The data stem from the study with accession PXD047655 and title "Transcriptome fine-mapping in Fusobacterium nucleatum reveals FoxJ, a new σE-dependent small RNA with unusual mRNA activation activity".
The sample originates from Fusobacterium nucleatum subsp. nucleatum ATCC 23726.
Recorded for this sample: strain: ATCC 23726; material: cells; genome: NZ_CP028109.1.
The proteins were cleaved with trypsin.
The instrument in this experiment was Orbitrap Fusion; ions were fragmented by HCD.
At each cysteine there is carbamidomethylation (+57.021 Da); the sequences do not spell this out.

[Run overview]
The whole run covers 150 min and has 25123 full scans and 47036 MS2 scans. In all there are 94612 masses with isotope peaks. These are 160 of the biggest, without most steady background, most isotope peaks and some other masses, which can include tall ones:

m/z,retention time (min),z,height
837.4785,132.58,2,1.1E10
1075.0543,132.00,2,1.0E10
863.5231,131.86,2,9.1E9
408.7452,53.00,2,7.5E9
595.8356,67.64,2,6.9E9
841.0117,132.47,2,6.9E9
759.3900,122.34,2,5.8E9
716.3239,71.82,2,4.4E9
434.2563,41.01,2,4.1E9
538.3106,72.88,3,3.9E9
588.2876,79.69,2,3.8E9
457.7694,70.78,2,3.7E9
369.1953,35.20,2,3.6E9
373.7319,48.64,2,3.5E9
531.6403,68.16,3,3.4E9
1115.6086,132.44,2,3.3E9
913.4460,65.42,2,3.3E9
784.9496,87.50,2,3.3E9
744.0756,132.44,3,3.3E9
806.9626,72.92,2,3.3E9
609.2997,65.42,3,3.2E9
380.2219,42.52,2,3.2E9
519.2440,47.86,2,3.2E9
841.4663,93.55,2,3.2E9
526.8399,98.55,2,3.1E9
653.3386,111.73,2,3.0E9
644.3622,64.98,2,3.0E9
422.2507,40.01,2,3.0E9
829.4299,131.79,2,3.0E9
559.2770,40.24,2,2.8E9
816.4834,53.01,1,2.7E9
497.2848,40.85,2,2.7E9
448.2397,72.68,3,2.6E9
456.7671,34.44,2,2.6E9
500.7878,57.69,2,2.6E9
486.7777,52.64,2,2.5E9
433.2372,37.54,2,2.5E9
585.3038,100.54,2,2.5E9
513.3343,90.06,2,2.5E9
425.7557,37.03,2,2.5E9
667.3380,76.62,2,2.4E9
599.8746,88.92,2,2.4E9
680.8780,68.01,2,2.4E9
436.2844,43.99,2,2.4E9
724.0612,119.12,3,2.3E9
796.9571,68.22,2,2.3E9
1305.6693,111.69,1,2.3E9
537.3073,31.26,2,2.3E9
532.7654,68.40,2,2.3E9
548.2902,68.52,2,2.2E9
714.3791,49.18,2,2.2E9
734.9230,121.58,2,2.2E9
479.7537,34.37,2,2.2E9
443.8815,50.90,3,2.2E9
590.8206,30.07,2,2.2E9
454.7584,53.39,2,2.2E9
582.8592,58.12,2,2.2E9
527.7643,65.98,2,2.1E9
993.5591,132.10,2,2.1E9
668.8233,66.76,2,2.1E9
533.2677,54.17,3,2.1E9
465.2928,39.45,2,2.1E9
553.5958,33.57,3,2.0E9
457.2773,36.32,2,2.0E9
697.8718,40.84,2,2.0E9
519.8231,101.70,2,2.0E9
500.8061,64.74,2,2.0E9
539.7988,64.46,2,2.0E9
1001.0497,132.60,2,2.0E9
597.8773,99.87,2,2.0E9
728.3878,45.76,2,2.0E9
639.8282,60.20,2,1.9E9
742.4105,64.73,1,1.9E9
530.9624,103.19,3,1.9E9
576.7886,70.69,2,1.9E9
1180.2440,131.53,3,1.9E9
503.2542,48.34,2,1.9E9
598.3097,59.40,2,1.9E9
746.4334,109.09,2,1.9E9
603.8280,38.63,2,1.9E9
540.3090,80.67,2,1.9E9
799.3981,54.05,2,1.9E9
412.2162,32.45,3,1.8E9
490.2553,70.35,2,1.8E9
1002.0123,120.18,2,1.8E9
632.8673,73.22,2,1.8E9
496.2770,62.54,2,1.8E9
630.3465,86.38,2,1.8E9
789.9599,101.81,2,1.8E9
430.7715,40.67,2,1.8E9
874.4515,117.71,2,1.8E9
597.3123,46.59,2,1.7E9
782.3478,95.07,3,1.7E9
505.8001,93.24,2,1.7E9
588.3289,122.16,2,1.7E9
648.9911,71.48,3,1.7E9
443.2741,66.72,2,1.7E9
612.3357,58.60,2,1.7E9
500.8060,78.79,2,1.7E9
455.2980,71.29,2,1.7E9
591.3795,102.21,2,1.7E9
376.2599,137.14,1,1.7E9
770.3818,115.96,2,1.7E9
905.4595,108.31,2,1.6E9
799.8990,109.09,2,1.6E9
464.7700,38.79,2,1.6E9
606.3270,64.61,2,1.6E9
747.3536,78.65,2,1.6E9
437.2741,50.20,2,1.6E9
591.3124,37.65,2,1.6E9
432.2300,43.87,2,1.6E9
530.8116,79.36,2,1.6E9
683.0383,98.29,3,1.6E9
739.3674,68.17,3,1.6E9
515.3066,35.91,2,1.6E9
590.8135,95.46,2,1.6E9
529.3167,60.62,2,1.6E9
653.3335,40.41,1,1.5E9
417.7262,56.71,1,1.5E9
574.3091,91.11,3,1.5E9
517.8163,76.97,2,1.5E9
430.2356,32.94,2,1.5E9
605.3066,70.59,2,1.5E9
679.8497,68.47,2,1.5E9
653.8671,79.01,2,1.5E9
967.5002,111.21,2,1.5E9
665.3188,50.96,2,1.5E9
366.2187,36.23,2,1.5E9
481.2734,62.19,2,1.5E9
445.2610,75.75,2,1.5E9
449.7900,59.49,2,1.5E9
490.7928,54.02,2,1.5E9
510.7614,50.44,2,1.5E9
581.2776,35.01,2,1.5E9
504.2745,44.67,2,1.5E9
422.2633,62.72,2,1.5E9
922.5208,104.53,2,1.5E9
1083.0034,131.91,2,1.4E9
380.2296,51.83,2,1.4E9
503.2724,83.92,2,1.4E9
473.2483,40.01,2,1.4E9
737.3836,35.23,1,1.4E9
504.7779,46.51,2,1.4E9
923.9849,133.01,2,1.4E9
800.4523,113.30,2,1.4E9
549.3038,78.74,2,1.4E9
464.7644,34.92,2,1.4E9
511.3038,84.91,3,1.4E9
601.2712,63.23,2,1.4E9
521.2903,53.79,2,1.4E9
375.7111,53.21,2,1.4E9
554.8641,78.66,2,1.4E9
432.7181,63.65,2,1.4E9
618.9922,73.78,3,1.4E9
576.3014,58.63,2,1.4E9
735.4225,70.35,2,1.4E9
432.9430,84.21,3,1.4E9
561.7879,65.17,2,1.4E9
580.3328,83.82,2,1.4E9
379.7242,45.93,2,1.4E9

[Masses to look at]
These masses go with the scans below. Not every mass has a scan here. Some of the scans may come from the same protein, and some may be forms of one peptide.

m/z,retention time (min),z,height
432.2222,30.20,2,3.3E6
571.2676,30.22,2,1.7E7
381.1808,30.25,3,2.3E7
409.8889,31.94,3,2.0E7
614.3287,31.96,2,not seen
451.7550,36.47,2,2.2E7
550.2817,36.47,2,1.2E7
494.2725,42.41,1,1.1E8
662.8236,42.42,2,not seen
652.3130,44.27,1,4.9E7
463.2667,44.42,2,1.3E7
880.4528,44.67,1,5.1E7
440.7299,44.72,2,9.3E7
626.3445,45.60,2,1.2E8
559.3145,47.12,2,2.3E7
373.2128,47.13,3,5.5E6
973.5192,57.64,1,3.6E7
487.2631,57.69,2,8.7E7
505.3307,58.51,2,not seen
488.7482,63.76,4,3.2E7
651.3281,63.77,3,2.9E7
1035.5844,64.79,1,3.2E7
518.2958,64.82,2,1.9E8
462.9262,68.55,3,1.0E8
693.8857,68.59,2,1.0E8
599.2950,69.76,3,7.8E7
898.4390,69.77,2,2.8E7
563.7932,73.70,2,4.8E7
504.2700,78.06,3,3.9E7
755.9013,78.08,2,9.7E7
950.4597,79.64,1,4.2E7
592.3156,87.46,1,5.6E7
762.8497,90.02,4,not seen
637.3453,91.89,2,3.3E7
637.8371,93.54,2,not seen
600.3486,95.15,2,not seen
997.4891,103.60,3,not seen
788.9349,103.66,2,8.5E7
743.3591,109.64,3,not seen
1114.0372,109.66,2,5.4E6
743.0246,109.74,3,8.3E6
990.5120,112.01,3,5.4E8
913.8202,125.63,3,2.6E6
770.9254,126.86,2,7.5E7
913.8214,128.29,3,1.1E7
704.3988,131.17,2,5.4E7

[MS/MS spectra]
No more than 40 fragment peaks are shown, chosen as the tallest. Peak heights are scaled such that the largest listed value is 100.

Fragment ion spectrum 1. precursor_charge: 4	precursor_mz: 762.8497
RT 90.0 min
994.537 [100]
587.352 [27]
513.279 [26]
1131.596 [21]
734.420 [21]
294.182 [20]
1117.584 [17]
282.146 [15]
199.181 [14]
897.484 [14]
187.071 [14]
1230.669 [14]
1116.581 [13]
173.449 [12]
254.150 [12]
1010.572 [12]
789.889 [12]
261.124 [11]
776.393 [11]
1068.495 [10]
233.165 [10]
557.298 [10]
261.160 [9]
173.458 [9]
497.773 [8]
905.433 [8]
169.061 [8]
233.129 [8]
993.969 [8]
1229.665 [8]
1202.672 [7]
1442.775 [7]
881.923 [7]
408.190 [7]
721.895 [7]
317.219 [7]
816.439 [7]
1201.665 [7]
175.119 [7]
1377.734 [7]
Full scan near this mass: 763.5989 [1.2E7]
Proposed peptide: EGLGSTDMGDVSHCCPTIHPYFPLTTR, 0.90
Peaks accounted for: 169.061 [b2-H2O], 175.119 [y1], 187.071 [b2], 233.129 [int PY-CO], 261.124 [int PY], 282.146 [b3-H2O], 294.182 [y5++], 408.190 [int PYF], 497.773 [y8++], 557.298 [y9-H2O++], 587.352 [y5], 721.895 [y12++], 734.420 [y6], 881.923 [y14++], 897.484 [y7], 993.969 [y16++], 994.537 [y8], 1131.596 [y9], 1442.775 [y12]

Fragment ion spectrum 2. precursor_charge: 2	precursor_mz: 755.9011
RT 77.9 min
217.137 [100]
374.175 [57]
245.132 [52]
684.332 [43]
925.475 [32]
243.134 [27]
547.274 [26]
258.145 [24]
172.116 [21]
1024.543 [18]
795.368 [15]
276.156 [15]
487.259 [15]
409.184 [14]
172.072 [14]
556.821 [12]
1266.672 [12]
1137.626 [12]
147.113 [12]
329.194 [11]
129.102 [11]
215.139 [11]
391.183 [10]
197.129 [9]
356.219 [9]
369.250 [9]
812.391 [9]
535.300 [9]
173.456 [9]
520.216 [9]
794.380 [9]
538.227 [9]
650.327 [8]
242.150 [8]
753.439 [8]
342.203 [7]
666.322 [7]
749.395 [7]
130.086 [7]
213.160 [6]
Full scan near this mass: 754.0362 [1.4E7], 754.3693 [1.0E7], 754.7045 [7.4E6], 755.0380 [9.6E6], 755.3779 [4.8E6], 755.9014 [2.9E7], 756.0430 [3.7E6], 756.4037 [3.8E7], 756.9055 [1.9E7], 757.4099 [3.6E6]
Proposed peptide: MLELVLQHGVDEK, 0.99
Peaks accounted for: 129.102 [y1-H2O], 130.086 [y1-NH3], 147.113 [y1], 213.160 [int LV], 215.139 [int LE-CO], 217.137 [a2], 242.150 [int LQ], 243.134 [int LE], 245.132 [b2], 258.145 [y2-H2O], 276.156 [y2], 342.203 [int ELV], 356.219 [int LEL], 374.175 [b3], 391.183 [y3], 409.184 [int HGVD], 487.259 [b4], 547.274 [y5], 666.322 [y6-H2O], 684.332 [y6], 794.380 [y7-H2O], 795.368 [y7-NH3], 812.391 [y7], 925.475 [y8], 1024.543 [y9], 1137.626 [y10], 1266.672 [y11]

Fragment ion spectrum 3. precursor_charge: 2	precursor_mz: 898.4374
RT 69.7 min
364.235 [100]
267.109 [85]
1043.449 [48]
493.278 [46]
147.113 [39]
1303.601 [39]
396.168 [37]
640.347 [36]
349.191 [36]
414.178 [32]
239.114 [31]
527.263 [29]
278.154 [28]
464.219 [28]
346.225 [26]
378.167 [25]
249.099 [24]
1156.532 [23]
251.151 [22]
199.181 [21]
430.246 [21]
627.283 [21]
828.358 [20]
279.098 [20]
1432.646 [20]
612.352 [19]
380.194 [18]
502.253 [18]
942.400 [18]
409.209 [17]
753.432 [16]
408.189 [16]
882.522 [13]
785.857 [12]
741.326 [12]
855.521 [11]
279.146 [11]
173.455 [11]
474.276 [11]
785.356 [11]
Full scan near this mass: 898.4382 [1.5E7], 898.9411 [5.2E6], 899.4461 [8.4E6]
Proposed peptide: IIHEFITNSNYDAMK, 0.99
Peaks accounted for: 147.113 [y1], 199.181 [a2], 239.114 [int HE-CO], 249.099 [int HE-H2O], 251.151 [int IH], 267.109 [int HE], 278.154 [y2], 279.098 [int YD], 346.225 [b3-H2O], 349.191 [y3], 364.235 [b3], 380.194 [int IHE], 396.168 [int HEF-H2O], 414.178 [int HEF], 464.219 [y4], 493.278 [b4], 527.263 [int IHEF], 612.352 [a5], 627.283 [y5], 640.347 [b5], 741.326 [y6], 753.432 [b6], 785.356 [y13++], 785.857 [y13++ isotope], 828.358 [y7], 942.400 [y8], 1043.449 [y9], 1156.532 [y10], 1303.601 [y11], 1432.646 [y12]

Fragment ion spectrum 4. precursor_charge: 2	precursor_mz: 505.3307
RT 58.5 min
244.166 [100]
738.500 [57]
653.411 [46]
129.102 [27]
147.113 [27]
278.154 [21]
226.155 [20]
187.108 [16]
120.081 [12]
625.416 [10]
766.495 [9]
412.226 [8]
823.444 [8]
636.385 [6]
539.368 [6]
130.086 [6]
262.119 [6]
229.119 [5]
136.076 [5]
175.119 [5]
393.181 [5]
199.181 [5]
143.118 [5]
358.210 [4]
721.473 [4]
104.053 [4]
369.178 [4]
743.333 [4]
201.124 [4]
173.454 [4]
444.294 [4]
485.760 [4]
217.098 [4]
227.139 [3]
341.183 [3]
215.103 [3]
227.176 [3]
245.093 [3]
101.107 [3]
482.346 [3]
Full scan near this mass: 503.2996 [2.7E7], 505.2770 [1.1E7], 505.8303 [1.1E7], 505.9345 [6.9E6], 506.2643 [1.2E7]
Proposed peptide: RLVIGNIPK, 0.99
Peaks accounted for: 101.107 [K immonium], 129.102 [y1-H2O], 130.086 [y1-NH3], 147.113 [y1], 226.155 [y2-H2O], 227.139 [y2-NH3], 244.166 [y2], 482.346 [b4], 539.368 [b5], 625.416 [a6], 636.385 [b6-NH3], 653.411 [b6], 738.500 [a7], 766.495 [b7]

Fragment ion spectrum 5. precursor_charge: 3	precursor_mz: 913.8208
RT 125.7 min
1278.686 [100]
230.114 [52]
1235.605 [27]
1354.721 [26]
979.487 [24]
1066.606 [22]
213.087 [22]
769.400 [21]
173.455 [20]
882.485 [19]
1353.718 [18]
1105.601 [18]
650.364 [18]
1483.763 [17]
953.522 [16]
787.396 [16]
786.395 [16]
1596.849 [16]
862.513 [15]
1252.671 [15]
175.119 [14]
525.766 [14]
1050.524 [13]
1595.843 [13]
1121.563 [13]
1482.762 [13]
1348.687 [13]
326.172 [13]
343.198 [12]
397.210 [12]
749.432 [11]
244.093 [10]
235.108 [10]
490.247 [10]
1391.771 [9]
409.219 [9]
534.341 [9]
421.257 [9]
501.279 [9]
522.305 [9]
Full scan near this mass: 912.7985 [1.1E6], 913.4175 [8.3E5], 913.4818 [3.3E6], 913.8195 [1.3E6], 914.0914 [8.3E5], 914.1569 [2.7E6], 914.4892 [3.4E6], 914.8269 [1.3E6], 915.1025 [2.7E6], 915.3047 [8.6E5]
Proposed peptide: IHGIISN(deam)GGEAANIIPDLAIANFYVR, 0.90
Peaks accounted for: 175.119 [y1], 213.087 [int PD], 244.093 [int GGE], 326.172 [int IPD], 397.210 [int PDLA], 421.257 [b4], 490.247 [b10++], 525.766 [b11++], 534.341 [b5], 769.400 [y6], 882.485 [y7], 953.522 [y8], 979.487 [b10], 1050.524 [b11], 1066.606 [y9], 1121.563 [b12], 1235.605 [b13], 1278.686 [y11], 1348.687 [b14], 1391.771 [y12]

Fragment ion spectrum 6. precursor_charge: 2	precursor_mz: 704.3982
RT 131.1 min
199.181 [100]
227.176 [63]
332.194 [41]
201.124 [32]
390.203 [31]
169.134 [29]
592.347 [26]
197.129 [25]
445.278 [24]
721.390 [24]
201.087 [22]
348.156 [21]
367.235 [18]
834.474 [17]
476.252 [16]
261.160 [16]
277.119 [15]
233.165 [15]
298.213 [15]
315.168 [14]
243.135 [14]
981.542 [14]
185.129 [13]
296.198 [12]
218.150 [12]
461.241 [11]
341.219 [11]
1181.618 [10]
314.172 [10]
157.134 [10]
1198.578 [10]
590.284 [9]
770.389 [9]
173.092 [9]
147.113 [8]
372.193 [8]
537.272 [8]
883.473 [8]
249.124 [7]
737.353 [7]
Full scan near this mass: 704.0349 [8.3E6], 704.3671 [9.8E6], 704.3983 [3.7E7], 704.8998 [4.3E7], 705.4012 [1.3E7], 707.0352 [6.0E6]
Proposed peptide: LLAEFLEFINAK, 0.99
Peaks accounted for: 147.113 [y1], 157.134 [int LA-CO], 173.092 [int AE-CO], 185.129 [int LA], 199.181 [a2], 201.087 [int AE], 201.124 [y2-NH3], 218.150 [y2], 227.176 [b2], 233.165 [int FL-CO], 243.135 [int LE], 249.124 [int EF-CO], 261.160 [int FL], 277.119 [int EF], 298.213 [b3], 314.172 [int LAE], 315.168 [y3-NH3], 332.194 [y3], 348.156 [int AEF], 372.193 [int EFL-H2O], 390.203 [int EFL], 445.278 [y4], 461.241 [int LAEF], 537.272 [int FLEF], 592.347 [y5], 721.390 [y6], 834.474 [y7], 981.542 [y8], 1181.618 [y10]

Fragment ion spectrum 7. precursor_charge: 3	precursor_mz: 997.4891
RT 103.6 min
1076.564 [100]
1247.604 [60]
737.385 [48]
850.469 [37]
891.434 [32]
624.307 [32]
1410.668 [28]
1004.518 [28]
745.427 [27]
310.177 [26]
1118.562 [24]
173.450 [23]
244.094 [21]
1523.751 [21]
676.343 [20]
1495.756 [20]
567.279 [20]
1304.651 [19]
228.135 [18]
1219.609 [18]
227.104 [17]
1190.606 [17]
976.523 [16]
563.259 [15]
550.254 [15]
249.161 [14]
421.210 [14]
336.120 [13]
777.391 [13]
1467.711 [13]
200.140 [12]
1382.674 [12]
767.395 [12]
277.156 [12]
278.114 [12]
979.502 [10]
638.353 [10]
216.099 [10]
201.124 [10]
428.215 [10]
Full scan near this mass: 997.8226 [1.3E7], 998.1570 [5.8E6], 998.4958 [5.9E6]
Proposed peptide: YRNELTNLNEYLYNNPELGLQEYK, 0.99
Peaks accounted for: 200.140 [int NL-CO], 216.099 [int TN], 227.104 [int PE], 228.135 [int NL], 244.094 [int NE], 249.161 [int YL-CO], 277.156 [int YL], 278.114 [int YN], 310.177 [y2], 421.210 [y3-H2O], 428.215 [int GLQE], 550.254 [y4-NH3], 563.259 [b4], 567.279 [y4], 624.307 [b10++], 638.353 [int PELGLQ], 676.343 [b5], 737.385 [y6], 777.391 [b6], 850.469 [y7], 891.434 [b7], 976.523 [a8], 1004.518 [b8], 1076.564 [y9], 1118.562 [b9], 1190.606 [y10], 1219.609 [a10], 1247.604 [b10], 1304.651 [y11], 1382.674 [a11], 1410.668 [b11], 1467.711 [y12], 1495.756 [a12], 1523.751 [b12]

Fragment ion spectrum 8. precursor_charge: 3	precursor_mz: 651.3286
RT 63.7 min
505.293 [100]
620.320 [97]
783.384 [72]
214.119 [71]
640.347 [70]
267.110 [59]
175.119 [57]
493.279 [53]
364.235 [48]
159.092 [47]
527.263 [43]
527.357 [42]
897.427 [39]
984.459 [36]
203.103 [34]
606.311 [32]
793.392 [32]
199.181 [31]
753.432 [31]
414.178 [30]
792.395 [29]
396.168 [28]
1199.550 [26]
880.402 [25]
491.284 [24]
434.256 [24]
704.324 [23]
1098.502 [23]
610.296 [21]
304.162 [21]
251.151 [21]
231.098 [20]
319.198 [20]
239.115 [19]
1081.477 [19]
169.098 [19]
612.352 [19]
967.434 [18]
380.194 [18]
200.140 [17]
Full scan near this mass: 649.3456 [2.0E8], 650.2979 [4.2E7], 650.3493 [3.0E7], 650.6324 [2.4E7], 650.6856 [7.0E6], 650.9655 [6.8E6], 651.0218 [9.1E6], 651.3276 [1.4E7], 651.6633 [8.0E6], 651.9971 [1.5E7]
Against scan 3, the neutral mass is about 156.10 Da heavier. Recurring here: that scan's b3, b4, b5 and b6. Moved by the same mass: that scan's y2 to 434.256 (y3 here), y3 to 505.293 (y4 here), y4 to 620.320 (y5 here), y5 to 783.384 (y6 here), y6 to 897.427 (y7 here).
Proposed peptide: IIHEFITNSNYDAMKR, 0.99
Peaks accounted for: 175.119 [y1], 199.181 [a2], 239.115 [int HE-CO], 251.151 [int IH], 267.110 [int HE], 364.235 [b3], 380.194 [int IHE], 396.168 [int HEF-H2O], 414.178 [int HEF], 434.256 [y3], 493.279 [b4], 505.293 [y4], 527.263 [int IHEF], 612.352 [a5], 620.320 [y5], 640.347 [b5], 753.432 [b6], 783.384 [y6], 880.402 [y7-NH3], 897.427 [y7], 967.434 [y8-NH3], 984.459 [y8], 1081.477 [y9-NH3], 1098.502 [y9], 1199.550 [y10]
Likely co-fragmented peptide: TEELHQDTAMWDTATAK (3+), giving 231.098 [b2], 319.198 [y3], 491.284 [y5], 606.311 [y6], 792.395 [y7]

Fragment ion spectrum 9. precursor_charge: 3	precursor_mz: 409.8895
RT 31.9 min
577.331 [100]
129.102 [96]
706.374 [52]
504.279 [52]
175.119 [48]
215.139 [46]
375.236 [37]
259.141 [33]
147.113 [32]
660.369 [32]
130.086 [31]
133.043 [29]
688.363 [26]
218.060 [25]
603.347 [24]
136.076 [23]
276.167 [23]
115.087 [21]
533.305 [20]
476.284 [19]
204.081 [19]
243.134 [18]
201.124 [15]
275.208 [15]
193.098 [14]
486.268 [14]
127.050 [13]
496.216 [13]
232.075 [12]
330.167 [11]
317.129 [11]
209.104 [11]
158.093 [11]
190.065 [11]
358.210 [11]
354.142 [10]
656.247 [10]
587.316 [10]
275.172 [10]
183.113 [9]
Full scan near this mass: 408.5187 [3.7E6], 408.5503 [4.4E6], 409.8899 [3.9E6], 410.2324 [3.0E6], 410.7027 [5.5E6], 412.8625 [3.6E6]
Proposed peptide: ACAAHTDILKK, 0.90
Peaks accounted for: 129.102 [y1-H2O], 130.086 [y1-NH3], 133.043 [C(cam) immonium], 147.113 [y1], 204.081 [a2], 232.075 [b2], 275.208 [y2]
Likely co-fragmented peptide: CGVEVTR (2+), giving 175.119 [y1], 218.060 [b2], 276.167 [y2], 317.129 [b3], 375.236 [y3], 504.279 [y4], 603.347 [y5], 660.369 [y6]

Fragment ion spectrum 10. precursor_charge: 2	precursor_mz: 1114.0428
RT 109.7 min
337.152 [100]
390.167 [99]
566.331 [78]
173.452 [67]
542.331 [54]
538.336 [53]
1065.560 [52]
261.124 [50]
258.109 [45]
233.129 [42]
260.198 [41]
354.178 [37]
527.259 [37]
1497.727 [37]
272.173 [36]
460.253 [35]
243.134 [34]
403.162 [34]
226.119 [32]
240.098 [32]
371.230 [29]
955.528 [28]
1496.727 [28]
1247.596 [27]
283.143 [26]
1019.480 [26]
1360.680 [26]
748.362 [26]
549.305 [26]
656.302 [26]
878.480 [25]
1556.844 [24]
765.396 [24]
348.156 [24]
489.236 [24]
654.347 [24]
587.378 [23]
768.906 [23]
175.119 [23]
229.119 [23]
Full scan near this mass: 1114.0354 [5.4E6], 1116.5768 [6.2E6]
Proposed peptide: EQYFEAVILDYSIEHNEK, 0.85
Peaks accounted for: 240.098 [b2-H2O], 258.109 [b2], 403.162 [b3-H2O], 527.259 [y4], 656.302 [y5], 1019.480 [y8], 1247.596 [y10], 1360.680 [y11]

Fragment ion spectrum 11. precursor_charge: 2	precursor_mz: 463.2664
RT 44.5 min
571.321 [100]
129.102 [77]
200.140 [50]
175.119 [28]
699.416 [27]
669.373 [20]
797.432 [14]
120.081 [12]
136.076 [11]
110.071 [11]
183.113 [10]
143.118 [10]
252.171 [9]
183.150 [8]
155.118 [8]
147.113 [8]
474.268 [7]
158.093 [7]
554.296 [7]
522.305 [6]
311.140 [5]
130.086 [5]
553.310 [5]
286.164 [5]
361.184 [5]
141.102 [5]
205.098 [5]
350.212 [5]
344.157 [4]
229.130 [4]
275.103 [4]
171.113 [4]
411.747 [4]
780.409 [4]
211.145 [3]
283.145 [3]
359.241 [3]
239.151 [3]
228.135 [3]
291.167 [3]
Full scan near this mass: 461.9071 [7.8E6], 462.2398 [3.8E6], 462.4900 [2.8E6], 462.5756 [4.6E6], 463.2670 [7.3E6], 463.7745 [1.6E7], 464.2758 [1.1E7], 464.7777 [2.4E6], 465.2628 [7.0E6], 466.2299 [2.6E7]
Proposed peptide: KQFYLAR, 0.99
Peaks accounted for: 120.081 [F immonium], 136.076 [Y immonium], 158.093 [y1-NH3], 175.119 [y1], 229.130 [y2-NH3], 239.151 [b2-H2O], 359.241 [y3], 522.305 [y4], 669.373 [y5], 780.409 [y6-NH3], 797.432 [y6]

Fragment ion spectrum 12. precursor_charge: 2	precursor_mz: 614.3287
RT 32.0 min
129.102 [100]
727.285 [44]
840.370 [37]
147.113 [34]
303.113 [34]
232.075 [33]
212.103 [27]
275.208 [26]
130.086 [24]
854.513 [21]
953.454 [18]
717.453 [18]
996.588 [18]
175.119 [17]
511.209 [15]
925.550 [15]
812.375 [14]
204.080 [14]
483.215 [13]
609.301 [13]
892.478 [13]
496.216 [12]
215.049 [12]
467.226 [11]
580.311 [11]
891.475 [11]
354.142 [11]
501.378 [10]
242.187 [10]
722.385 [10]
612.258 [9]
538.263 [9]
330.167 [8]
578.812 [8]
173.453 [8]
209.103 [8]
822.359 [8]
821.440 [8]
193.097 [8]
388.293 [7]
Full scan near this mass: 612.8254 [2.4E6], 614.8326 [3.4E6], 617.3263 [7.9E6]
The same neutral mass as scan 9, at another charge and at about the same time. Recurring here: scan 9's b2, y1 and y2.
Proposed peptide: ACAAHTDILKK, 0.99
Peaks accounted for: 129.102 [y1-H2O], 130.086 [y1-NH3], 147.113 [y1], 204.080 [a2], 209.103 [int AH], 232.075 [b2], 242.187 [int LK], 275.208 [y2], 303.113 [b3], 330.167 [int TDI], 354.142 [int HTD], 388.293 [y3], 467.226 [int HTDI], 483.215 [a5], 501.378 [y4], 511.209 [b5], 578.812 [y10++], 612.258 [b6], 717.453 [y6], 727.285 [b7], 812.375 [a8], 822.359 [b8-H2O], 840.370 [b8], 854.513 [y7], 925.550 [y8], 953.454 [b9], 996.588 [y9]

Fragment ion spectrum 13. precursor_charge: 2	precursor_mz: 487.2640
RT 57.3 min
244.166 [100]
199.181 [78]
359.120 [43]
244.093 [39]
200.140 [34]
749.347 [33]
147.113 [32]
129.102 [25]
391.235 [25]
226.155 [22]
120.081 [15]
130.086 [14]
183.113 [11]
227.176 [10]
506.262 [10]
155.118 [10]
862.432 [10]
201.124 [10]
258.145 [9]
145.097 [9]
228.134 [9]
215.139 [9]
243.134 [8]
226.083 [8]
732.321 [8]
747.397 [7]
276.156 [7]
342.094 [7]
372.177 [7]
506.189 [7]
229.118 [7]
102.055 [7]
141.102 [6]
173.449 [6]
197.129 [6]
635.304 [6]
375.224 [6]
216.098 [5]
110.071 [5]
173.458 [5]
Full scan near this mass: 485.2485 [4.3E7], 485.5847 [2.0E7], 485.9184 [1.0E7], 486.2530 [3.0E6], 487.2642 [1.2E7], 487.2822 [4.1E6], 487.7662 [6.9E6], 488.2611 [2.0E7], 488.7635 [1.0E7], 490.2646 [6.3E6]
Proposed peptide: NIEIEVEK, 0.95
Peaks accounted for: 102.055 [E immonium], 129.102 [y1-H2O], 130.086 [y1-NH3], 147.113 [y1], 200.140 [a2], 228.134 [b2], 258.145 [y2-H2O], 276.156 [y2], 375.224 [y3]
Likely co-fragmented peptide: IINEDFPK (2+), giving 227.176 [b2], 244.166 [y2], 391.235 [y3], 506.262 [y4], 635.304 [y5], 749.347 [y6], 862.432 [y7]

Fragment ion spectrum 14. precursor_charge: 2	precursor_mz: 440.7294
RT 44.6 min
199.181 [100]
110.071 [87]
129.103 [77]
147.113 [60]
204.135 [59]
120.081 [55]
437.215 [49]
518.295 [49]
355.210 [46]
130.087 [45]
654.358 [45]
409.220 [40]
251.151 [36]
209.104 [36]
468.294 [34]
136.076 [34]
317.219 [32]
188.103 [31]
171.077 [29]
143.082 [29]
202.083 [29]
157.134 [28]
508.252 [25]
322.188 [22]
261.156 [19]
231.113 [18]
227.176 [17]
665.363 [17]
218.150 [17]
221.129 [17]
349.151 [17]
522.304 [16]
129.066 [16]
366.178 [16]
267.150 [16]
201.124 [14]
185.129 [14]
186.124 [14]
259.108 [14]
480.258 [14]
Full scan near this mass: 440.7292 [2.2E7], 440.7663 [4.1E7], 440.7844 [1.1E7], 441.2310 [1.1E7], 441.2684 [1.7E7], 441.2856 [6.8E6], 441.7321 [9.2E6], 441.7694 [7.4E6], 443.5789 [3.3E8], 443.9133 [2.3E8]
Proposed peptide: NTFSNLGK, 0.99
Peaks accounted for: 120.081 [F immonium], 129.103 [y1-H2O], 130.087 [y1-NH3], 147.113 [y1], 186.124 [y2-H2O], 188.103 [a2], 204.135 [y2], 317.219 [y3], 349.151 [int FSN], 518.295 [y5], 665.363 [y6]

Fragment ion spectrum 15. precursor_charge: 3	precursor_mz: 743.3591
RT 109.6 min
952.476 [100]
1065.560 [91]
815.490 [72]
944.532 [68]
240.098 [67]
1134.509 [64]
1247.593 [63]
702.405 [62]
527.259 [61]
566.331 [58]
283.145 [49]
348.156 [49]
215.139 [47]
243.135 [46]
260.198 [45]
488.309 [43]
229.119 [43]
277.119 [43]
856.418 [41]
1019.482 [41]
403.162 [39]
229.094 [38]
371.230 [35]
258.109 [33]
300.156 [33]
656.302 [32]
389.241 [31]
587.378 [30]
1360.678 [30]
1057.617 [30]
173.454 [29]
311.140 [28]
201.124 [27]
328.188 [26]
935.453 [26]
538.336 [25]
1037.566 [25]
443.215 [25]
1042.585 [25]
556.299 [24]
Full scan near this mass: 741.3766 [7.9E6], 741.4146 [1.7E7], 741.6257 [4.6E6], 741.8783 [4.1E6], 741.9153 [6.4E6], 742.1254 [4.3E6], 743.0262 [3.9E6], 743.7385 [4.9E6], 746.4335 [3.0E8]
Proposed peptide: EQYFEAVILDYSIEHNEK via the M+1 peak, 0.90
Peaks accounted for: 240.098 [b2-H2O], 258.109 [b2], 300.156 [int EAV], 348.156 [int FEA], 403.162 [b3-H2O], 527.259 [y4], 656.302 [y5], 856.418 [y7], 1019.482 [y8], 1134.509 [y9], 1247.593 [y10], 1360.678 [y11]

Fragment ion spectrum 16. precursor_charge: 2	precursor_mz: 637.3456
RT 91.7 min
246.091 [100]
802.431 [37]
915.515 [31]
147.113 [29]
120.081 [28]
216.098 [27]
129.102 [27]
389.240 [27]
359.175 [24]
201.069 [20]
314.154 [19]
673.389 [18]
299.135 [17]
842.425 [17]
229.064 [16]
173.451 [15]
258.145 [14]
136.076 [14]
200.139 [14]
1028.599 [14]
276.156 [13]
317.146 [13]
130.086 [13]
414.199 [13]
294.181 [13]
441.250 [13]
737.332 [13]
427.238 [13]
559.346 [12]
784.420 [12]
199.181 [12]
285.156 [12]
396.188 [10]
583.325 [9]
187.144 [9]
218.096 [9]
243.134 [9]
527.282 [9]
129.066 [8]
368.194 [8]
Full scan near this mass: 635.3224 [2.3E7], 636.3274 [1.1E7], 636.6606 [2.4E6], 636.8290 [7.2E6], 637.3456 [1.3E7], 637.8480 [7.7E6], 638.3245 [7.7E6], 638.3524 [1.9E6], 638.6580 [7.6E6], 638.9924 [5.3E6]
Proposed peptide: MNLLENGLLEK, 0.99
Peaks accounted for: 129.102 [y1-H2O], 130.086 [y1-NH3], 147.113 [y1], 218.096 [a2], 229.064 [b2-NH3], 243.134 [int LE], 246.091 [b2], 258.145 [y2-H2O], 276.156 [y2], 285.156 [int NGL], 359.175 [b3], 389.240 [y3], 414.199 [int LENG], 559.346 [y5], 673.389 [y6], 784.420 [y7-H2O], 802.431 [y7], 915.515 [y8], 1028.599 [y9]

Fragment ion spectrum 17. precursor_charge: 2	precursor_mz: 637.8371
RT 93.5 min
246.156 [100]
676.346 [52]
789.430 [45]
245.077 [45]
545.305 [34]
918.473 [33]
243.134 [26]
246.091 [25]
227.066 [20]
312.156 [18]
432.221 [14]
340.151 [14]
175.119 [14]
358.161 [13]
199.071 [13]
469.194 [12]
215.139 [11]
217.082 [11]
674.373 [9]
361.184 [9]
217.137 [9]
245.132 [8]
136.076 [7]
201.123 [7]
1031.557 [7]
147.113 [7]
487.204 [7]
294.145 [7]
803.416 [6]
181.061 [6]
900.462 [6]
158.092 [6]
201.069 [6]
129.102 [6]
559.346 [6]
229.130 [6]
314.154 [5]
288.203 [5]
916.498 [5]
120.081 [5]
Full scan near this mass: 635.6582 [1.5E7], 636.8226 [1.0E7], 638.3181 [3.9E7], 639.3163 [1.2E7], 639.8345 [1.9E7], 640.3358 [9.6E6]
Compared with scan 16, this peptide measures about 0.98 Da heavier. Recurring here: scan 16's b2, y1 and y5. Moved by the same mass: scan 16's y6 to 674.373, y7 to 803.416, y8 to 916.498.
Proposed peptide: MNLLEN(deam)GLLEK, 0.90
Peaks accounted for: 129.102 [y1-H2O], 147.113 [y1], 246.091 [b2], 559.346 [y5], 674.373 [y6], 803.416 [y7], 916.498 [y8]

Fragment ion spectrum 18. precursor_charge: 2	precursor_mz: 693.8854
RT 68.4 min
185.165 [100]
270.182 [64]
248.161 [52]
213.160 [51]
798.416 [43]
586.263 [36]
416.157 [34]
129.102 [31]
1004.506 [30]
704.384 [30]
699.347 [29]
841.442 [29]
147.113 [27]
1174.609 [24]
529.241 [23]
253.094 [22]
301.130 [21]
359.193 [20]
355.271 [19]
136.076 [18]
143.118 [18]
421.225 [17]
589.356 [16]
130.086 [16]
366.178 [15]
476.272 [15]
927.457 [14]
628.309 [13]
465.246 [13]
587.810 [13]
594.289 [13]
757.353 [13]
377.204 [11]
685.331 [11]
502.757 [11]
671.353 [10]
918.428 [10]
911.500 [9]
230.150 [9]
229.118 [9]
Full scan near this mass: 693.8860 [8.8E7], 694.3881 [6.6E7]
Proposed peptide: LVGIYHDIVETK, 0.99
Peaks accounted for: 129.102 [y1-H2O], 130.086 [y1-NH3], 136.076 [Y immonium], 147.113 [y1], 185.165 [a2], 213.160 [b2], 229.118 [int DI], 230.150 [y2-H2O], 248.161 [y2], 253.094 [int HD], 270.182 [b3], 301.130 [int YH], 359.193 [y3-H2O], 366.178 [int HDI], 377.204 [y3], 416.157 [int YHD], 421.225 [y7++], 465.246 [int HDIV], 476.272 [y4], 502.757 [y8++], 529.241 [int IYHD], 587.810 [y10++], 589.356 [y5], 704.384 [y6], 798.416 [b7], 841.442 [y7], 911.500 [b8], 1004.506 [y8], 1174.609 [y10]

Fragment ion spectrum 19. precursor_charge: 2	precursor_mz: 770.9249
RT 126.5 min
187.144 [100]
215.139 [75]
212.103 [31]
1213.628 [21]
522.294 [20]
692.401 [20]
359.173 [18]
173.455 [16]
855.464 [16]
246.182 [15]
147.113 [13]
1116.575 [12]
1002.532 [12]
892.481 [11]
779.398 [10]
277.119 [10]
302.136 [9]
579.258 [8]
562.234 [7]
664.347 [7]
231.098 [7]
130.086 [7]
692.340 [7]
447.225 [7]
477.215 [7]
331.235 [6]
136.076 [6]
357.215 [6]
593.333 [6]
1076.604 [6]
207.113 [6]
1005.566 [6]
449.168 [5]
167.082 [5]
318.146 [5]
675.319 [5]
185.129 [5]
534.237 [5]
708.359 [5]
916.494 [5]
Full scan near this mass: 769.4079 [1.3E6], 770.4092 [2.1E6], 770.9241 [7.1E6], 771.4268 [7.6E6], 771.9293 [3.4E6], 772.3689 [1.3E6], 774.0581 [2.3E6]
Proposed peptide: TLLPNFYGIFEVK, 0.99
Peaks accounted for: 130.086 [y1-NH3], 136.076 [Y immonium], 147.113 [y1], 187.144 [a2], 212.103 [int PN], 215.139 [b2], 246.182 [y2], 277.119 [int FE], 357.215 [y3-H2O], 359.173 [int PNF], 447.225 [int GIFE], 522.294 [y4], 579.258 [int PNFYG], 692.340 [int PNFYGI], 692.401 [y6], 855.464 [y7], 1002.532 [y8], 1116.575 [y9], 1213.628 [y10]

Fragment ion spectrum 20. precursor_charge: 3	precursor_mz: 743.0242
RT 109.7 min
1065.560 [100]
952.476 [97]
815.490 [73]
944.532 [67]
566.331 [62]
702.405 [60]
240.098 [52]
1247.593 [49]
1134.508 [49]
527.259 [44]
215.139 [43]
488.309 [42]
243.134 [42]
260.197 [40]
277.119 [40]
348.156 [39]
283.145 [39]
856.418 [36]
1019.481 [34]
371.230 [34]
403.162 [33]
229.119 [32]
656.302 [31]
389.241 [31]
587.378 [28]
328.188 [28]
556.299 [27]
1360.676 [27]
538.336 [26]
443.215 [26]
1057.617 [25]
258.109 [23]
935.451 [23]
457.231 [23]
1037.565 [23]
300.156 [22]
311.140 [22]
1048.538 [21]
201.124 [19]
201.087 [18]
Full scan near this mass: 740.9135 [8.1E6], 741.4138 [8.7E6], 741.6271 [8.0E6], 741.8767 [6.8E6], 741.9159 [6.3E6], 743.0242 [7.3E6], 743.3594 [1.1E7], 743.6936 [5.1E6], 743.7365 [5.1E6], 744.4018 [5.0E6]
The same neutral mass as scan 10, at another charge and at about the same time. The peaks in common include that scan's b2, y4, y5, y8, y10 and y11.
Proposed peptide: EQYFEAVILDYSIEHNEK, 0.90
Peaks accounted for: 240.098 [b2-H2O], 258.109 [b2], 300.156 [int EAV], 348.156 [int FEA], 403.162 [b3-H2O], 527.259 [y4], 656.302 [y5], 856.418 [y7], 1019.481 [y8], 1134.508 [y9], 1247.593 [y10], 1360.676 [y11]

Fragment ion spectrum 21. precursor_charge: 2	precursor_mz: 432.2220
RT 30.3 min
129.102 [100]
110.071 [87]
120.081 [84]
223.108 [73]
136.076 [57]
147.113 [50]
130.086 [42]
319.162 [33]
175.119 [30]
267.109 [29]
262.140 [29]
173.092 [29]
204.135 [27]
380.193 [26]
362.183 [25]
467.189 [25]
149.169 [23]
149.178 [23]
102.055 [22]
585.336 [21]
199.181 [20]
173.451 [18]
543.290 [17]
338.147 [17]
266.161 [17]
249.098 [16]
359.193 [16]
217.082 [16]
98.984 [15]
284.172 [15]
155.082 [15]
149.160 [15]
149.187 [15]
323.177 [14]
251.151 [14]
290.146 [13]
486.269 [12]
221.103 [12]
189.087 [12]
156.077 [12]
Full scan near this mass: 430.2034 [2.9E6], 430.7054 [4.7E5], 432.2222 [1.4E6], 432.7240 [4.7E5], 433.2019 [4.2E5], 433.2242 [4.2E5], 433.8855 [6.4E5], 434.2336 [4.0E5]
Proposed peptide: AEHEIHK, 0.95
Peaks accounted for: 102.055 [E immonium], 110.071 [H immonium], 129.102 [y1-H2O], 130.086 [y1-NH3], 147.113 [y1], 173.092 [a2], 266.161 [y2-H2O], 284.172 [y2], 323.177 [y5-H2O++], 338.147 [b3], 362.183 [int HEI-H2O], 380.193 [int HEI], 467.189 [b4]

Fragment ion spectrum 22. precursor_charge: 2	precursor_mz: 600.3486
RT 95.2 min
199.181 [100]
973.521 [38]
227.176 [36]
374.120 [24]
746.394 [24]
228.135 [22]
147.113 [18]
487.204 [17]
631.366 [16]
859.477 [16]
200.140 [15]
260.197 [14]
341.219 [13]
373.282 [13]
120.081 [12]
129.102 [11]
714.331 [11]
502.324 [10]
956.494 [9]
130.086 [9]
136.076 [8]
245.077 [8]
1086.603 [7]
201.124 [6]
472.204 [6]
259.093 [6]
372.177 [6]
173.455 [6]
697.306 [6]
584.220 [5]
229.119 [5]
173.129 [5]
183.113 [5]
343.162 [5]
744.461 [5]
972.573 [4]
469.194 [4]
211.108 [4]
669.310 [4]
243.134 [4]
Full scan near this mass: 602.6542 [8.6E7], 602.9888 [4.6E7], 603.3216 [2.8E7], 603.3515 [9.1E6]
Proposed peptide: LLNLDEELLK, 0.99
Peaks accounted for: 129.102 [y1-H2O], 130.086 [y1-NH3], 147.113 [y1], 199.181 [a2], 200.140 [int LN-CO], 201.124 [int LD-CO], 227.176 [b2], 228.135 [int LN], 229.119 [int LD], 243.134 [int EL], 245.077 [int DE], 259.093 [int EE], 260.197 [y2], 341.219 [b3], 343.162 [int NLD], 372.177 [int EEL], 373.282 [y3], 374.120 [int DEE], 472.204 [int NLDE], 487.204 [int LDEE], 502.324 [y4], 631.366 [y5], 746.394 [y6], 859.477 [y7], 956.494 [y8-NH3], 973.521 [y8], 1086.603 [y9]

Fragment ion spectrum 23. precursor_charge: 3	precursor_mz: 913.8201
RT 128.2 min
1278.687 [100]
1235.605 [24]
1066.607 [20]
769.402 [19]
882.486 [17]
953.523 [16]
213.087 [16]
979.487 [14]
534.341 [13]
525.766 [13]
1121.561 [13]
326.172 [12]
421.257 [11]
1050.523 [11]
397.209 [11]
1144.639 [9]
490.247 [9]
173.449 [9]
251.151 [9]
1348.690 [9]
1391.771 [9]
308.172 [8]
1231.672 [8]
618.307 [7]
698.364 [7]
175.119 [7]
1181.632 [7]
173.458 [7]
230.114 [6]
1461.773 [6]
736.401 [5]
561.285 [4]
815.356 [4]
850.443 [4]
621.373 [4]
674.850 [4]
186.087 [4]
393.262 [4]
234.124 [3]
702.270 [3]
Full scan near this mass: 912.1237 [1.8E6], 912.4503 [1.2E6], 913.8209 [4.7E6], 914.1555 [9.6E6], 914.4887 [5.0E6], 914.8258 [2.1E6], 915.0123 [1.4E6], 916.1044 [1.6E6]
Same precursor as scan 5, but 3 min later. The peaks in common include scan 5's b14, y1, y6, y7, y8, y9, y11 and y12.
Proposed peptide: IHGIISN(deam)GGEAANIIPDLAIANFYVR, 0.98
Peaks accounted for: 175.119 [y1], 186.087 [int AN], 213.087 [int PD], 251.151 [b2], 308.172 [b3], 326.172 [int IPD], 393.262 [a4], 397.209 [int PDLA], 421.257 [b4], 490.247 [b10++], 525.766 [b11++], 534.341 [b5], 561.285 [b12++], 618.307 [b13++], 621.373 [b6], 674.850 [b14++], 698.364 [y5], 736.401 [b7], 769.402 [y6], 850.443 [b9], 882.486 [y7], 953.523 [y8], 979.487 [b10], 1050.523 [b11], 1066.607 [y9], 1121.561 [b12], 1181.632 [y10], 1235.605 [b13], 1278.687 [y11], 1348.690 [b14], 1391.771 [y12], 1461.773 [b15]

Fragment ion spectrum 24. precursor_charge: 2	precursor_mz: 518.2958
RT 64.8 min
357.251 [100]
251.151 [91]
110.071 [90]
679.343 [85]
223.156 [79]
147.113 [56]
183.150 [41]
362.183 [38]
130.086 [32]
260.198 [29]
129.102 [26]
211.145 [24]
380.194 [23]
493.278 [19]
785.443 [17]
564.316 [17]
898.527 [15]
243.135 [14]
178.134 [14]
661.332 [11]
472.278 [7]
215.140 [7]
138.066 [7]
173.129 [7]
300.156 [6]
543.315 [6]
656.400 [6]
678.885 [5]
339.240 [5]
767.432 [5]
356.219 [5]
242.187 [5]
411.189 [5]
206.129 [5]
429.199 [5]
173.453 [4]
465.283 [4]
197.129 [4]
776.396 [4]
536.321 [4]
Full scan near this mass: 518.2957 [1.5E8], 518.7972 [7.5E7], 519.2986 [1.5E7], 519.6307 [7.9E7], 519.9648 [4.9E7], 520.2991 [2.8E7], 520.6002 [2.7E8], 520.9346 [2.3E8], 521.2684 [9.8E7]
Proposed peptide: HLELADPLK, 0.99
Peaks accounted for: 110.071 [H immonium], 129.102 [y1-H2O], 130.086 [y1-NH3], 147.113 [y1], 183.150 [int PL-CO], 211.145 [int PL], 215.140 [int LE-CO], 223.156 [a2], 242.187 [y2-H2O], 243.135 [int LE], 251.151 [b2], 260.198 [y2], 300.156 [int LAD], 339.240 [y3-H2O], 356.219 [int LEL], 357.251 [y3], 362.183 [b3-H2O], 380.194 [b3], 429.199 [int ELAD], 465.283 [a4], 472.278 [y4], 493.278 [b4], 536.321 [a5], 543.315 [y5], 564.316 [b5], 656.400 [y6], 661.332 [b6-H2O], 679.343 [b6], 767.432 [y7-H2O], 776.396 [b7], 785.443 [y7], 898.527 [y8]

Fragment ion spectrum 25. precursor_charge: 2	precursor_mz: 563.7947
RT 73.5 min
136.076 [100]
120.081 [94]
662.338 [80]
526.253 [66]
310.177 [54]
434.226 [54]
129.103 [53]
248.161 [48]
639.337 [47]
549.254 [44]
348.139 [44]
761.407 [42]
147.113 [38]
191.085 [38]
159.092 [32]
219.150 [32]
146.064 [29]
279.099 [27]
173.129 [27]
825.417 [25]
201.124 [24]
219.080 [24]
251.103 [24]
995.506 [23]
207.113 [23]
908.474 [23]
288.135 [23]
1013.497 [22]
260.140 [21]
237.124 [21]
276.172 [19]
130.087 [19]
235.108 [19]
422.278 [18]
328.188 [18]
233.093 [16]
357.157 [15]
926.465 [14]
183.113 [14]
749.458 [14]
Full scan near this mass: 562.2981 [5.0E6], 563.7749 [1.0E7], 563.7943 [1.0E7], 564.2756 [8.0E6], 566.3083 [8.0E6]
Proposed peptide: ISTWISEYK, 0.99
Peaks accounted for: 129.103 [y1-H2O], 130.087 [y1-NH3], 136.076 [Y immonium], 147.113 [y1], 159.092 [W immonium], 173.129 [a2], 183.113 [b2-H2O], 201.124 [b2], 310.177 [y2], 526.253 [y4], 639.337 [y5], 825.417 [y6], 926.465 [y7], 1013.497 [y8]
Likely co-fragmented peptide: MSFVLDGETK (2+), giving 219.080 [b2], 248.161 [y2], 434.226 [y4], 549.254 [y5], 662.338 [y6], 761.407 [y7], 908.474 [y8], 995.506 [y9]

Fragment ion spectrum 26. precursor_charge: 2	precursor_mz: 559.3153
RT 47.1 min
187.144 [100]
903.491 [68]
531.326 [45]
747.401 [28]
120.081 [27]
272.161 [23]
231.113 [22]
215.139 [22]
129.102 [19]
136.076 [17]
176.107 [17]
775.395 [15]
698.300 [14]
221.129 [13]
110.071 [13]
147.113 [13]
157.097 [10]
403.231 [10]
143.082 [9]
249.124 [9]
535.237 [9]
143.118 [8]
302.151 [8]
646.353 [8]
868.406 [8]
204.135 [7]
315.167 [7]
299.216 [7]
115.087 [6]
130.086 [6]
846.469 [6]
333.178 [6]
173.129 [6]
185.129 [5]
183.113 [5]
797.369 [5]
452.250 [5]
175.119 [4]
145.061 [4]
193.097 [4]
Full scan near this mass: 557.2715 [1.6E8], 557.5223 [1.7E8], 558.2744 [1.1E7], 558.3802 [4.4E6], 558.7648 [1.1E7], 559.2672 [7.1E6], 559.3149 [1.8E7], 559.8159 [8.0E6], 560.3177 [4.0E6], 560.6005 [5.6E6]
Proposed peptide: TLGVTDIRDK, 0.99
Peaks accounted for: 129.102 [y1-H2O], 130.086 [y1-NH3], 147.113 [y1], 157.097 [int GV], 187.144 [a2], 215.139 [b2], 272.161 [b3], 315.167 [y5-NH3++], 452.250 [y8++], 531.326 [y4], 646.353 [y5], 747.401 [y6], 846.469 [y7], 903.491 [y8]

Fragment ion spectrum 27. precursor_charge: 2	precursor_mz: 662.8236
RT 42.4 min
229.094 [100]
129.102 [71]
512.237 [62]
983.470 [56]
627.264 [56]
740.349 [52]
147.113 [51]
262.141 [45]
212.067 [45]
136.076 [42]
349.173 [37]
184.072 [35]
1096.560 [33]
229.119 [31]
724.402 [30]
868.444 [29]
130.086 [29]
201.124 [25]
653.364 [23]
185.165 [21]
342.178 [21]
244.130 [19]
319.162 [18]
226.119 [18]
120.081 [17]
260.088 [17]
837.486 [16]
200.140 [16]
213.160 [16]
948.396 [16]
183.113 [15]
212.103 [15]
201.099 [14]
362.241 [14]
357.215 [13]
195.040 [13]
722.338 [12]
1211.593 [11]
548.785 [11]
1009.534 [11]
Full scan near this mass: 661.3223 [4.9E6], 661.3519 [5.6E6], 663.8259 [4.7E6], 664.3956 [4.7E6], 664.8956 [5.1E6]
Proposed peptide: NNIDKIDYSDK, 0.99
Peaks accounted for: 129.102 [y1-H2O], 130.086 [y1-NH3], 136.076 [Y immonium], 147.113 [y1], 201.099 [a2], 201.124 [int ID-CO], 212.067 [b2-NH3], 229.094 [b2], 229.119 [int ID], 244.130 [y2-H2O], 262.141 [y2], 342.178 [b3], 349.173 [y3], 357.215 [int IDK], 512.237 [y4], 548.785 [y9++], 627.264 [y5], 722.338 [y6-H2O], 740.349 [y6], 868.444 [y7], 983.470 [y8], 1096.560 [y9]

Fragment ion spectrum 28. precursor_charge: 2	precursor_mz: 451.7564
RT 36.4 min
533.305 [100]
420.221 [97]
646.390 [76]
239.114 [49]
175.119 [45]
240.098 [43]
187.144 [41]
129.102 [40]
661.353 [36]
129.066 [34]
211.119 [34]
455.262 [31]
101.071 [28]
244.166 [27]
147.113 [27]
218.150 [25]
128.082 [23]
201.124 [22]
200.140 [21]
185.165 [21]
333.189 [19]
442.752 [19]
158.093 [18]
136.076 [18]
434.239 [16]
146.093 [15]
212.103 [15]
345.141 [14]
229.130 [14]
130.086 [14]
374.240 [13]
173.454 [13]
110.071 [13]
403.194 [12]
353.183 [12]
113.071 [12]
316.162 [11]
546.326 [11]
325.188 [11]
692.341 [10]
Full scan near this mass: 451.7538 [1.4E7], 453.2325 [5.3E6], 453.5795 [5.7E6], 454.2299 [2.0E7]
Proposed peptide: QQILSSAR, 0.99
Peaks accounted for: 101.071 [a1], 158.093 [y1-NH3], 175.119 [y1], 201.124 [int LS], 229.130 [a2], 239.114 [b2-H2O], 240.098 [b2-NH3], 316.162 [y3-NH3], 333.189 [y3], 353.183 [b3-NH3], 403.194 [y4-NH3], 420.221 [y4], 442.752 [prec-H2O++], 533.305 [y5], 646.390 [y6]

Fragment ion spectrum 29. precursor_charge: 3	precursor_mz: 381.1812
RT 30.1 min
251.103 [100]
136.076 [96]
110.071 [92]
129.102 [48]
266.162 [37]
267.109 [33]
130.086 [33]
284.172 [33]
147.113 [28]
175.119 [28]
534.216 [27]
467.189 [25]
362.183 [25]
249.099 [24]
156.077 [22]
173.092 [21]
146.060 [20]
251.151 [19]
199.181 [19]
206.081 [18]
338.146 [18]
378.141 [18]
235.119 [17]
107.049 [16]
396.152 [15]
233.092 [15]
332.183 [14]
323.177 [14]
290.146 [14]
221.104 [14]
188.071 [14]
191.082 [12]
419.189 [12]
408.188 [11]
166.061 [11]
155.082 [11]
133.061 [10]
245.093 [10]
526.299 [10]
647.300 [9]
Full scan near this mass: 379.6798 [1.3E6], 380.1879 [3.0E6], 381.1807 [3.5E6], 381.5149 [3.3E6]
Proposed peptide: DYAEHEIHK, 0.98
Peaks accounted for: 110.071 [H immonium], 129.102 [y1-H2O], 130.086 [y1-NH3], 136.076 [Y immonium], 147.113 [y1], 249.099 [int EH-H2O], 251.103 [a2], 251.151 [int IH], 266.162 [y2-H2O], 267.109 [int EH], 284.172 [y2], 323.177 [y5-H2O++], 332.183 [y5++], 338.146 [int AEH], 378.141 [int EHE-H2O], 396.152 [int EHE], 467.189 [int AEHE], 526.299 [y4]

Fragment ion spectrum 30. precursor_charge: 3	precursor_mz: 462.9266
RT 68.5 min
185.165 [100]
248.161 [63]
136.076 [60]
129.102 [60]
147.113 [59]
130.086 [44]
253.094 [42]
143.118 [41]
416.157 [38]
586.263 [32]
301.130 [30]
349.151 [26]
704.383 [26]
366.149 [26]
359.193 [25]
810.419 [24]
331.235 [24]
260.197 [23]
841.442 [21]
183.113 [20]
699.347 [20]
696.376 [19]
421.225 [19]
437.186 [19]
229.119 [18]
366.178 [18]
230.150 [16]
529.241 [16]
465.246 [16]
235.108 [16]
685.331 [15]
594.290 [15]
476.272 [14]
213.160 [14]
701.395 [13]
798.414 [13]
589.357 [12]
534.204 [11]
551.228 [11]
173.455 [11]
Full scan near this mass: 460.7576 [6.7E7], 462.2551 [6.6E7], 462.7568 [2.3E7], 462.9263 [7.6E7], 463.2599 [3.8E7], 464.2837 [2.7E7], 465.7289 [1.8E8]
Same neutral mass as scan 18, in a different charge state and at about the same time. Recurring here: scan 18's b7, y1, y2, y4, y5, y6, y7 and y7++.
Proposed peptide: LVGIYHDIVETK, 0.99
Peaks accounted for: 129.102 [y1-H2O], 130.086 [y1-NH3], 136.076 [Y immonium], 147.113 [y1], 185.165 [a2], 213.160 [b2], 229.119 [int DI], 230.150 [y2-H2O], 248.161 [y2], 253.094 [int HD], 301.130 [int YH], 359.193 [y3-H2O], 366.178 [int HDI], 416.157 [int YHD], 421.225 [y7++], 465.246 [int HDIV], 476.272 [y4], 529.241 [int IYHD], 589.357 [y5], 704.383 [y6], 798.414 [b7], 841.442 [y7]

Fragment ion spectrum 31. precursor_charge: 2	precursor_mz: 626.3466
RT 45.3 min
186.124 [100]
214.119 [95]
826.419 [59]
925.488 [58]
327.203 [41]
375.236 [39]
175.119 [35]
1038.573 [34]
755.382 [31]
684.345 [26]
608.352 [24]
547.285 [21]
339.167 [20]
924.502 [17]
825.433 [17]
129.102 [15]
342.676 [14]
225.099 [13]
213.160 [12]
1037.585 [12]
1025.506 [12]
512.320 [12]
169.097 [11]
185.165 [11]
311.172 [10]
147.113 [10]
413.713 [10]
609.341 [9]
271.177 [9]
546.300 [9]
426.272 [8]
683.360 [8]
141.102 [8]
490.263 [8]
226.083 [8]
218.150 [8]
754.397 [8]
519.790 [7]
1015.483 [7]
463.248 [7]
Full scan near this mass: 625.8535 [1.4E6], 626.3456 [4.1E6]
Proposed peptide: unknown

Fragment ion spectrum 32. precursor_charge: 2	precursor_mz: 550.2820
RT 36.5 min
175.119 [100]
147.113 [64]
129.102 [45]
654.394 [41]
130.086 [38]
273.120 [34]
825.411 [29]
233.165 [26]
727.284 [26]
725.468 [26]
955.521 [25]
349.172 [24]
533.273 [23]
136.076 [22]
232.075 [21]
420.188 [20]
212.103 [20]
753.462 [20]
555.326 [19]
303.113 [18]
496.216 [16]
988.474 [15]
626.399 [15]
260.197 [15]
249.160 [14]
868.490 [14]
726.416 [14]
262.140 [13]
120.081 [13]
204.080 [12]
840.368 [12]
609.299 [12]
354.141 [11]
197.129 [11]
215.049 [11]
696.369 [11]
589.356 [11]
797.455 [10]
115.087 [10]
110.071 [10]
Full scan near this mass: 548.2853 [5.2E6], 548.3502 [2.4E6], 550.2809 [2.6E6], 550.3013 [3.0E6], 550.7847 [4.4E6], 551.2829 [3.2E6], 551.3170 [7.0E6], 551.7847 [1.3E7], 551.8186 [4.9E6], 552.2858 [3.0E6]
Compared with scan 12, this peptide measures about 128.09 Da lighter. Shared peaks include scan 12's b2, b3, b7, b8 and y1. Moved by the same mass: that scan's y3 to 260.197 (y2 here), y6 to 589.356 (y5 here), y7 to 726.416 (y6 here), y8 to 797.455 (y7 here), y9 to 868.490 (y8 here).
Proposed peptide: ACAAHTDILK, 0.99
Peaks accounted for: 110.071 [H immonium], 129.102 [y1-H2O], 130.086 [y1-NH3], 147.113 [y1], 204.080 [a2], 232.075 [b2], 260.197 [y2], 303.113 [b3], 354.141 [int HTD], 589.356 [y5], 726.416 [y6], 727.284 [b7], 797.455 [y7], 840.368 [b8], 868.490 [y8]

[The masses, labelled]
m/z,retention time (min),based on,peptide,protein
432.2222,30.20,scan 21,AEHEIHK,Sigma-70 region 2 (D5RBS3)
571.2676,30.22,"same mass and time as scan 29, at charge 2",DYAEHEIHK,Sigma-70 region 2 (D5RBS3)
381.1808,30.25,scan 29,DYAEHEIHK,Sigma-70 region 2 (D5RBS3)
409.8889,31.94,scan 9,ACAAHTDILKK,amaA
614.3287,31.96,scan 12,ACAAHTDILKK,amaA
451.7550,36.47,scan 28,QQILSSAR,amaA
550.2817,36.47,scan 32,ACAAHTDILK,amaA
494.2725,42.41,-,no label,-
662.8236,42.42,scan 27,NNIDKIDYSDK,ParB/Sulfiredoxin domain-containing protein (D5RF06)
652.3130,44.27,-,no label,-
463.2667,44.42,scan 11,KQFYLAR,ParB/Sulfiredoxin domain-containing protein (D5RF06)
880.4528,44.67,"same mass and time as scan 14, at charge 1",NTFSNLGK,Uncharacterized protein (D5RD36)
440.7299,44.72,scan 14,NTFSNLGK,Uncharacterized protein (D5RD36)
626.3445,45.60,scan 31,no label,-
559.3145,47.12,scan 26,TLGVTDIRDK,amaA
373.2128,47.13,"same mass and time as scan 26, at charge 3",TLGVTDIRDK,amaA
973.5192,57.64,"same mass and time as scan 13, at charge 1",NIEIEVEK,ParB/Sulfiredoxin domain-containing protein (D5RF06)
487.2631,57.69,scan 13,NIEIEVEK,ParB/Sulfiredoxin domain-containing protein (D5RF06)
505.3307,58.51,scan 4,RLVIGNIPK,ParB/Sulfiredoxin domain-containing protein (D5RF06)
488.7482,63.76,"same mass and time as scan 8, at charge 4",IIHEFITNSNYDAMKR,ParB/Sulfiredoxin domain-containing protein (D5RF06)
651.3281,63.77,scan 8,IIHEFITNSNYDAMKR,ParB/Sulfiredoxin domain-containing protein (D5RF06)
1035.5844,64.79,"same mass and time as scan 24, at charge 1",HLELADPLK,ParB/Sulfiredoxin domain-containing protein (D5RF06)
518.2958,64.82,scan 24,HLELADPLK,ParB/Sulfiredoxin domain-containing protein (D5RF06)
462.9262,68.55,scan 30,LVGIYHDIVETK,ParB/Sulfiredoxin domain-containing protein (D5RF06)
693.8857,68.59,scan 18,LVGIYHDIVETK,ParB/Sulfiredoxin domain-containing protein (D5RF06)
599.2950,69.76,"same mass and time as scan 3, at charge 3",IIHEFITNSNYDAMK,ParB/Sulfiredoxin domain-containing protein (D5RF06)
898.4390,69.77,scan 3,IIHEFITNSNYDAMK,ParB/Sulfiredoxin domain-containing protein (D5RF06)
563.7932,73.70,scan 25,ISTWISEYK,ParB/Sulfiredoxin domain-containing protein (D5RF06)
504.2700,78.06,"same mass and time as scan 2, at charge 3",MLELVLQHGVDEK,ParB/Sulfiredoxin domain-containing protein (D5RF06)
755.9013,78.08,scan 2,MLELVLQHGVDEK,ParB/Sulfiredoxin domain-containing protein (D5RF06)
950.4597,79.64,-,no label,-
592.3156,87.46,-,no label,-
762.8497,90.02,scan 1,EGLGSTDMGDVSHCCPTIHPYFPLTTR,amaA
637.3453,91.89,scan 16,MNLLENGLLEK,ParB/Sulfiredoxin domain-containing protein (D5RF06)
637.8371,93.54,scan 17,MNLLEN(deam)GLLEK,ParB/Sulfiredoxin domain-containing protein (D5RF06)
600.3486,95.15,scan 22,LLNLDEELLK,Uncharacterized protein (D5RD36)
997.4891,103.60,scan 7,YRNELTNLNEYLYNNPELGLQEYK,amaA
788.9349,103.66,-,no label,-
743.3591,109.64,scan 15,EQYFEAVILDYSIEHNEK via the M+1 peak,ParB/Sulfiredoxin domain-containing protein (D5RF06)
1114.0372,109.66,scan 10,EQYFEAVILDYSIEHNEK,ParB/Sulfiredoxin domain-containing protein (D5RF06)
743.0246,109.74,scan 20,EQYFEAVILDYSIEHNEK,ParB/Sulfiredoxin domain-containing protein (D5RF06)
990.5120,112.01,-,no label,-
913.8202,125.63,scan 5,IHGIISN(deam)GGEAANIIPDLAIANFYVR,amaA
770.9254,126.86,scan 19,TLLPNFYGIFEVK,Uncharacterized protein (D5RD36)
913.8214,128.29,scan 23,IHGIISN(deam)GGEAANIIPDLAIANFYVR,amaA
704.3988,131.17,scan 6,LLAEFLEFINAK,ParB/Sulfiredoxin domain-containing protein (D5RF06)

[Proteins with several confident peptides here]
- Scans 1, 5, 7, 9, 12, 23, 26, 28 and 32: 7 peptides of Peptidase M20 domain-containing protein 2 (amaA, D5RD34). These scans cover residues 15-49, 210-243 and 300-336 of its 392 residues.
- Scans 2, 3, 4, 6, 8, 10, 11, 13, 15, 16, 17, 18, 20, 24, 25, 27 and 30: 13 peptides of ParB/Sulfiredoxin domain-containing protein (HMPREF0397_1791, D5RF06). These scans cover residues 1-11, 21-29, 50-58, 61-71, 77-92, 134-151, 155-167, 176-187, 204-211 and 214-241 of its 405 residues.
- Scans 14, 19 and 22: 3 peptides of Uncharacterized protein (HMPREF0397_1121, D5RD36). These scans cover residues 5-17, 84-93 and 101-108 of its 165 residues.
- Scans 21 and 29: 2 peptides of Sigma-70 region 2 (HMPREF0397_0658, D5RBS3). These scans cover residues 158-166 of its 274 residues.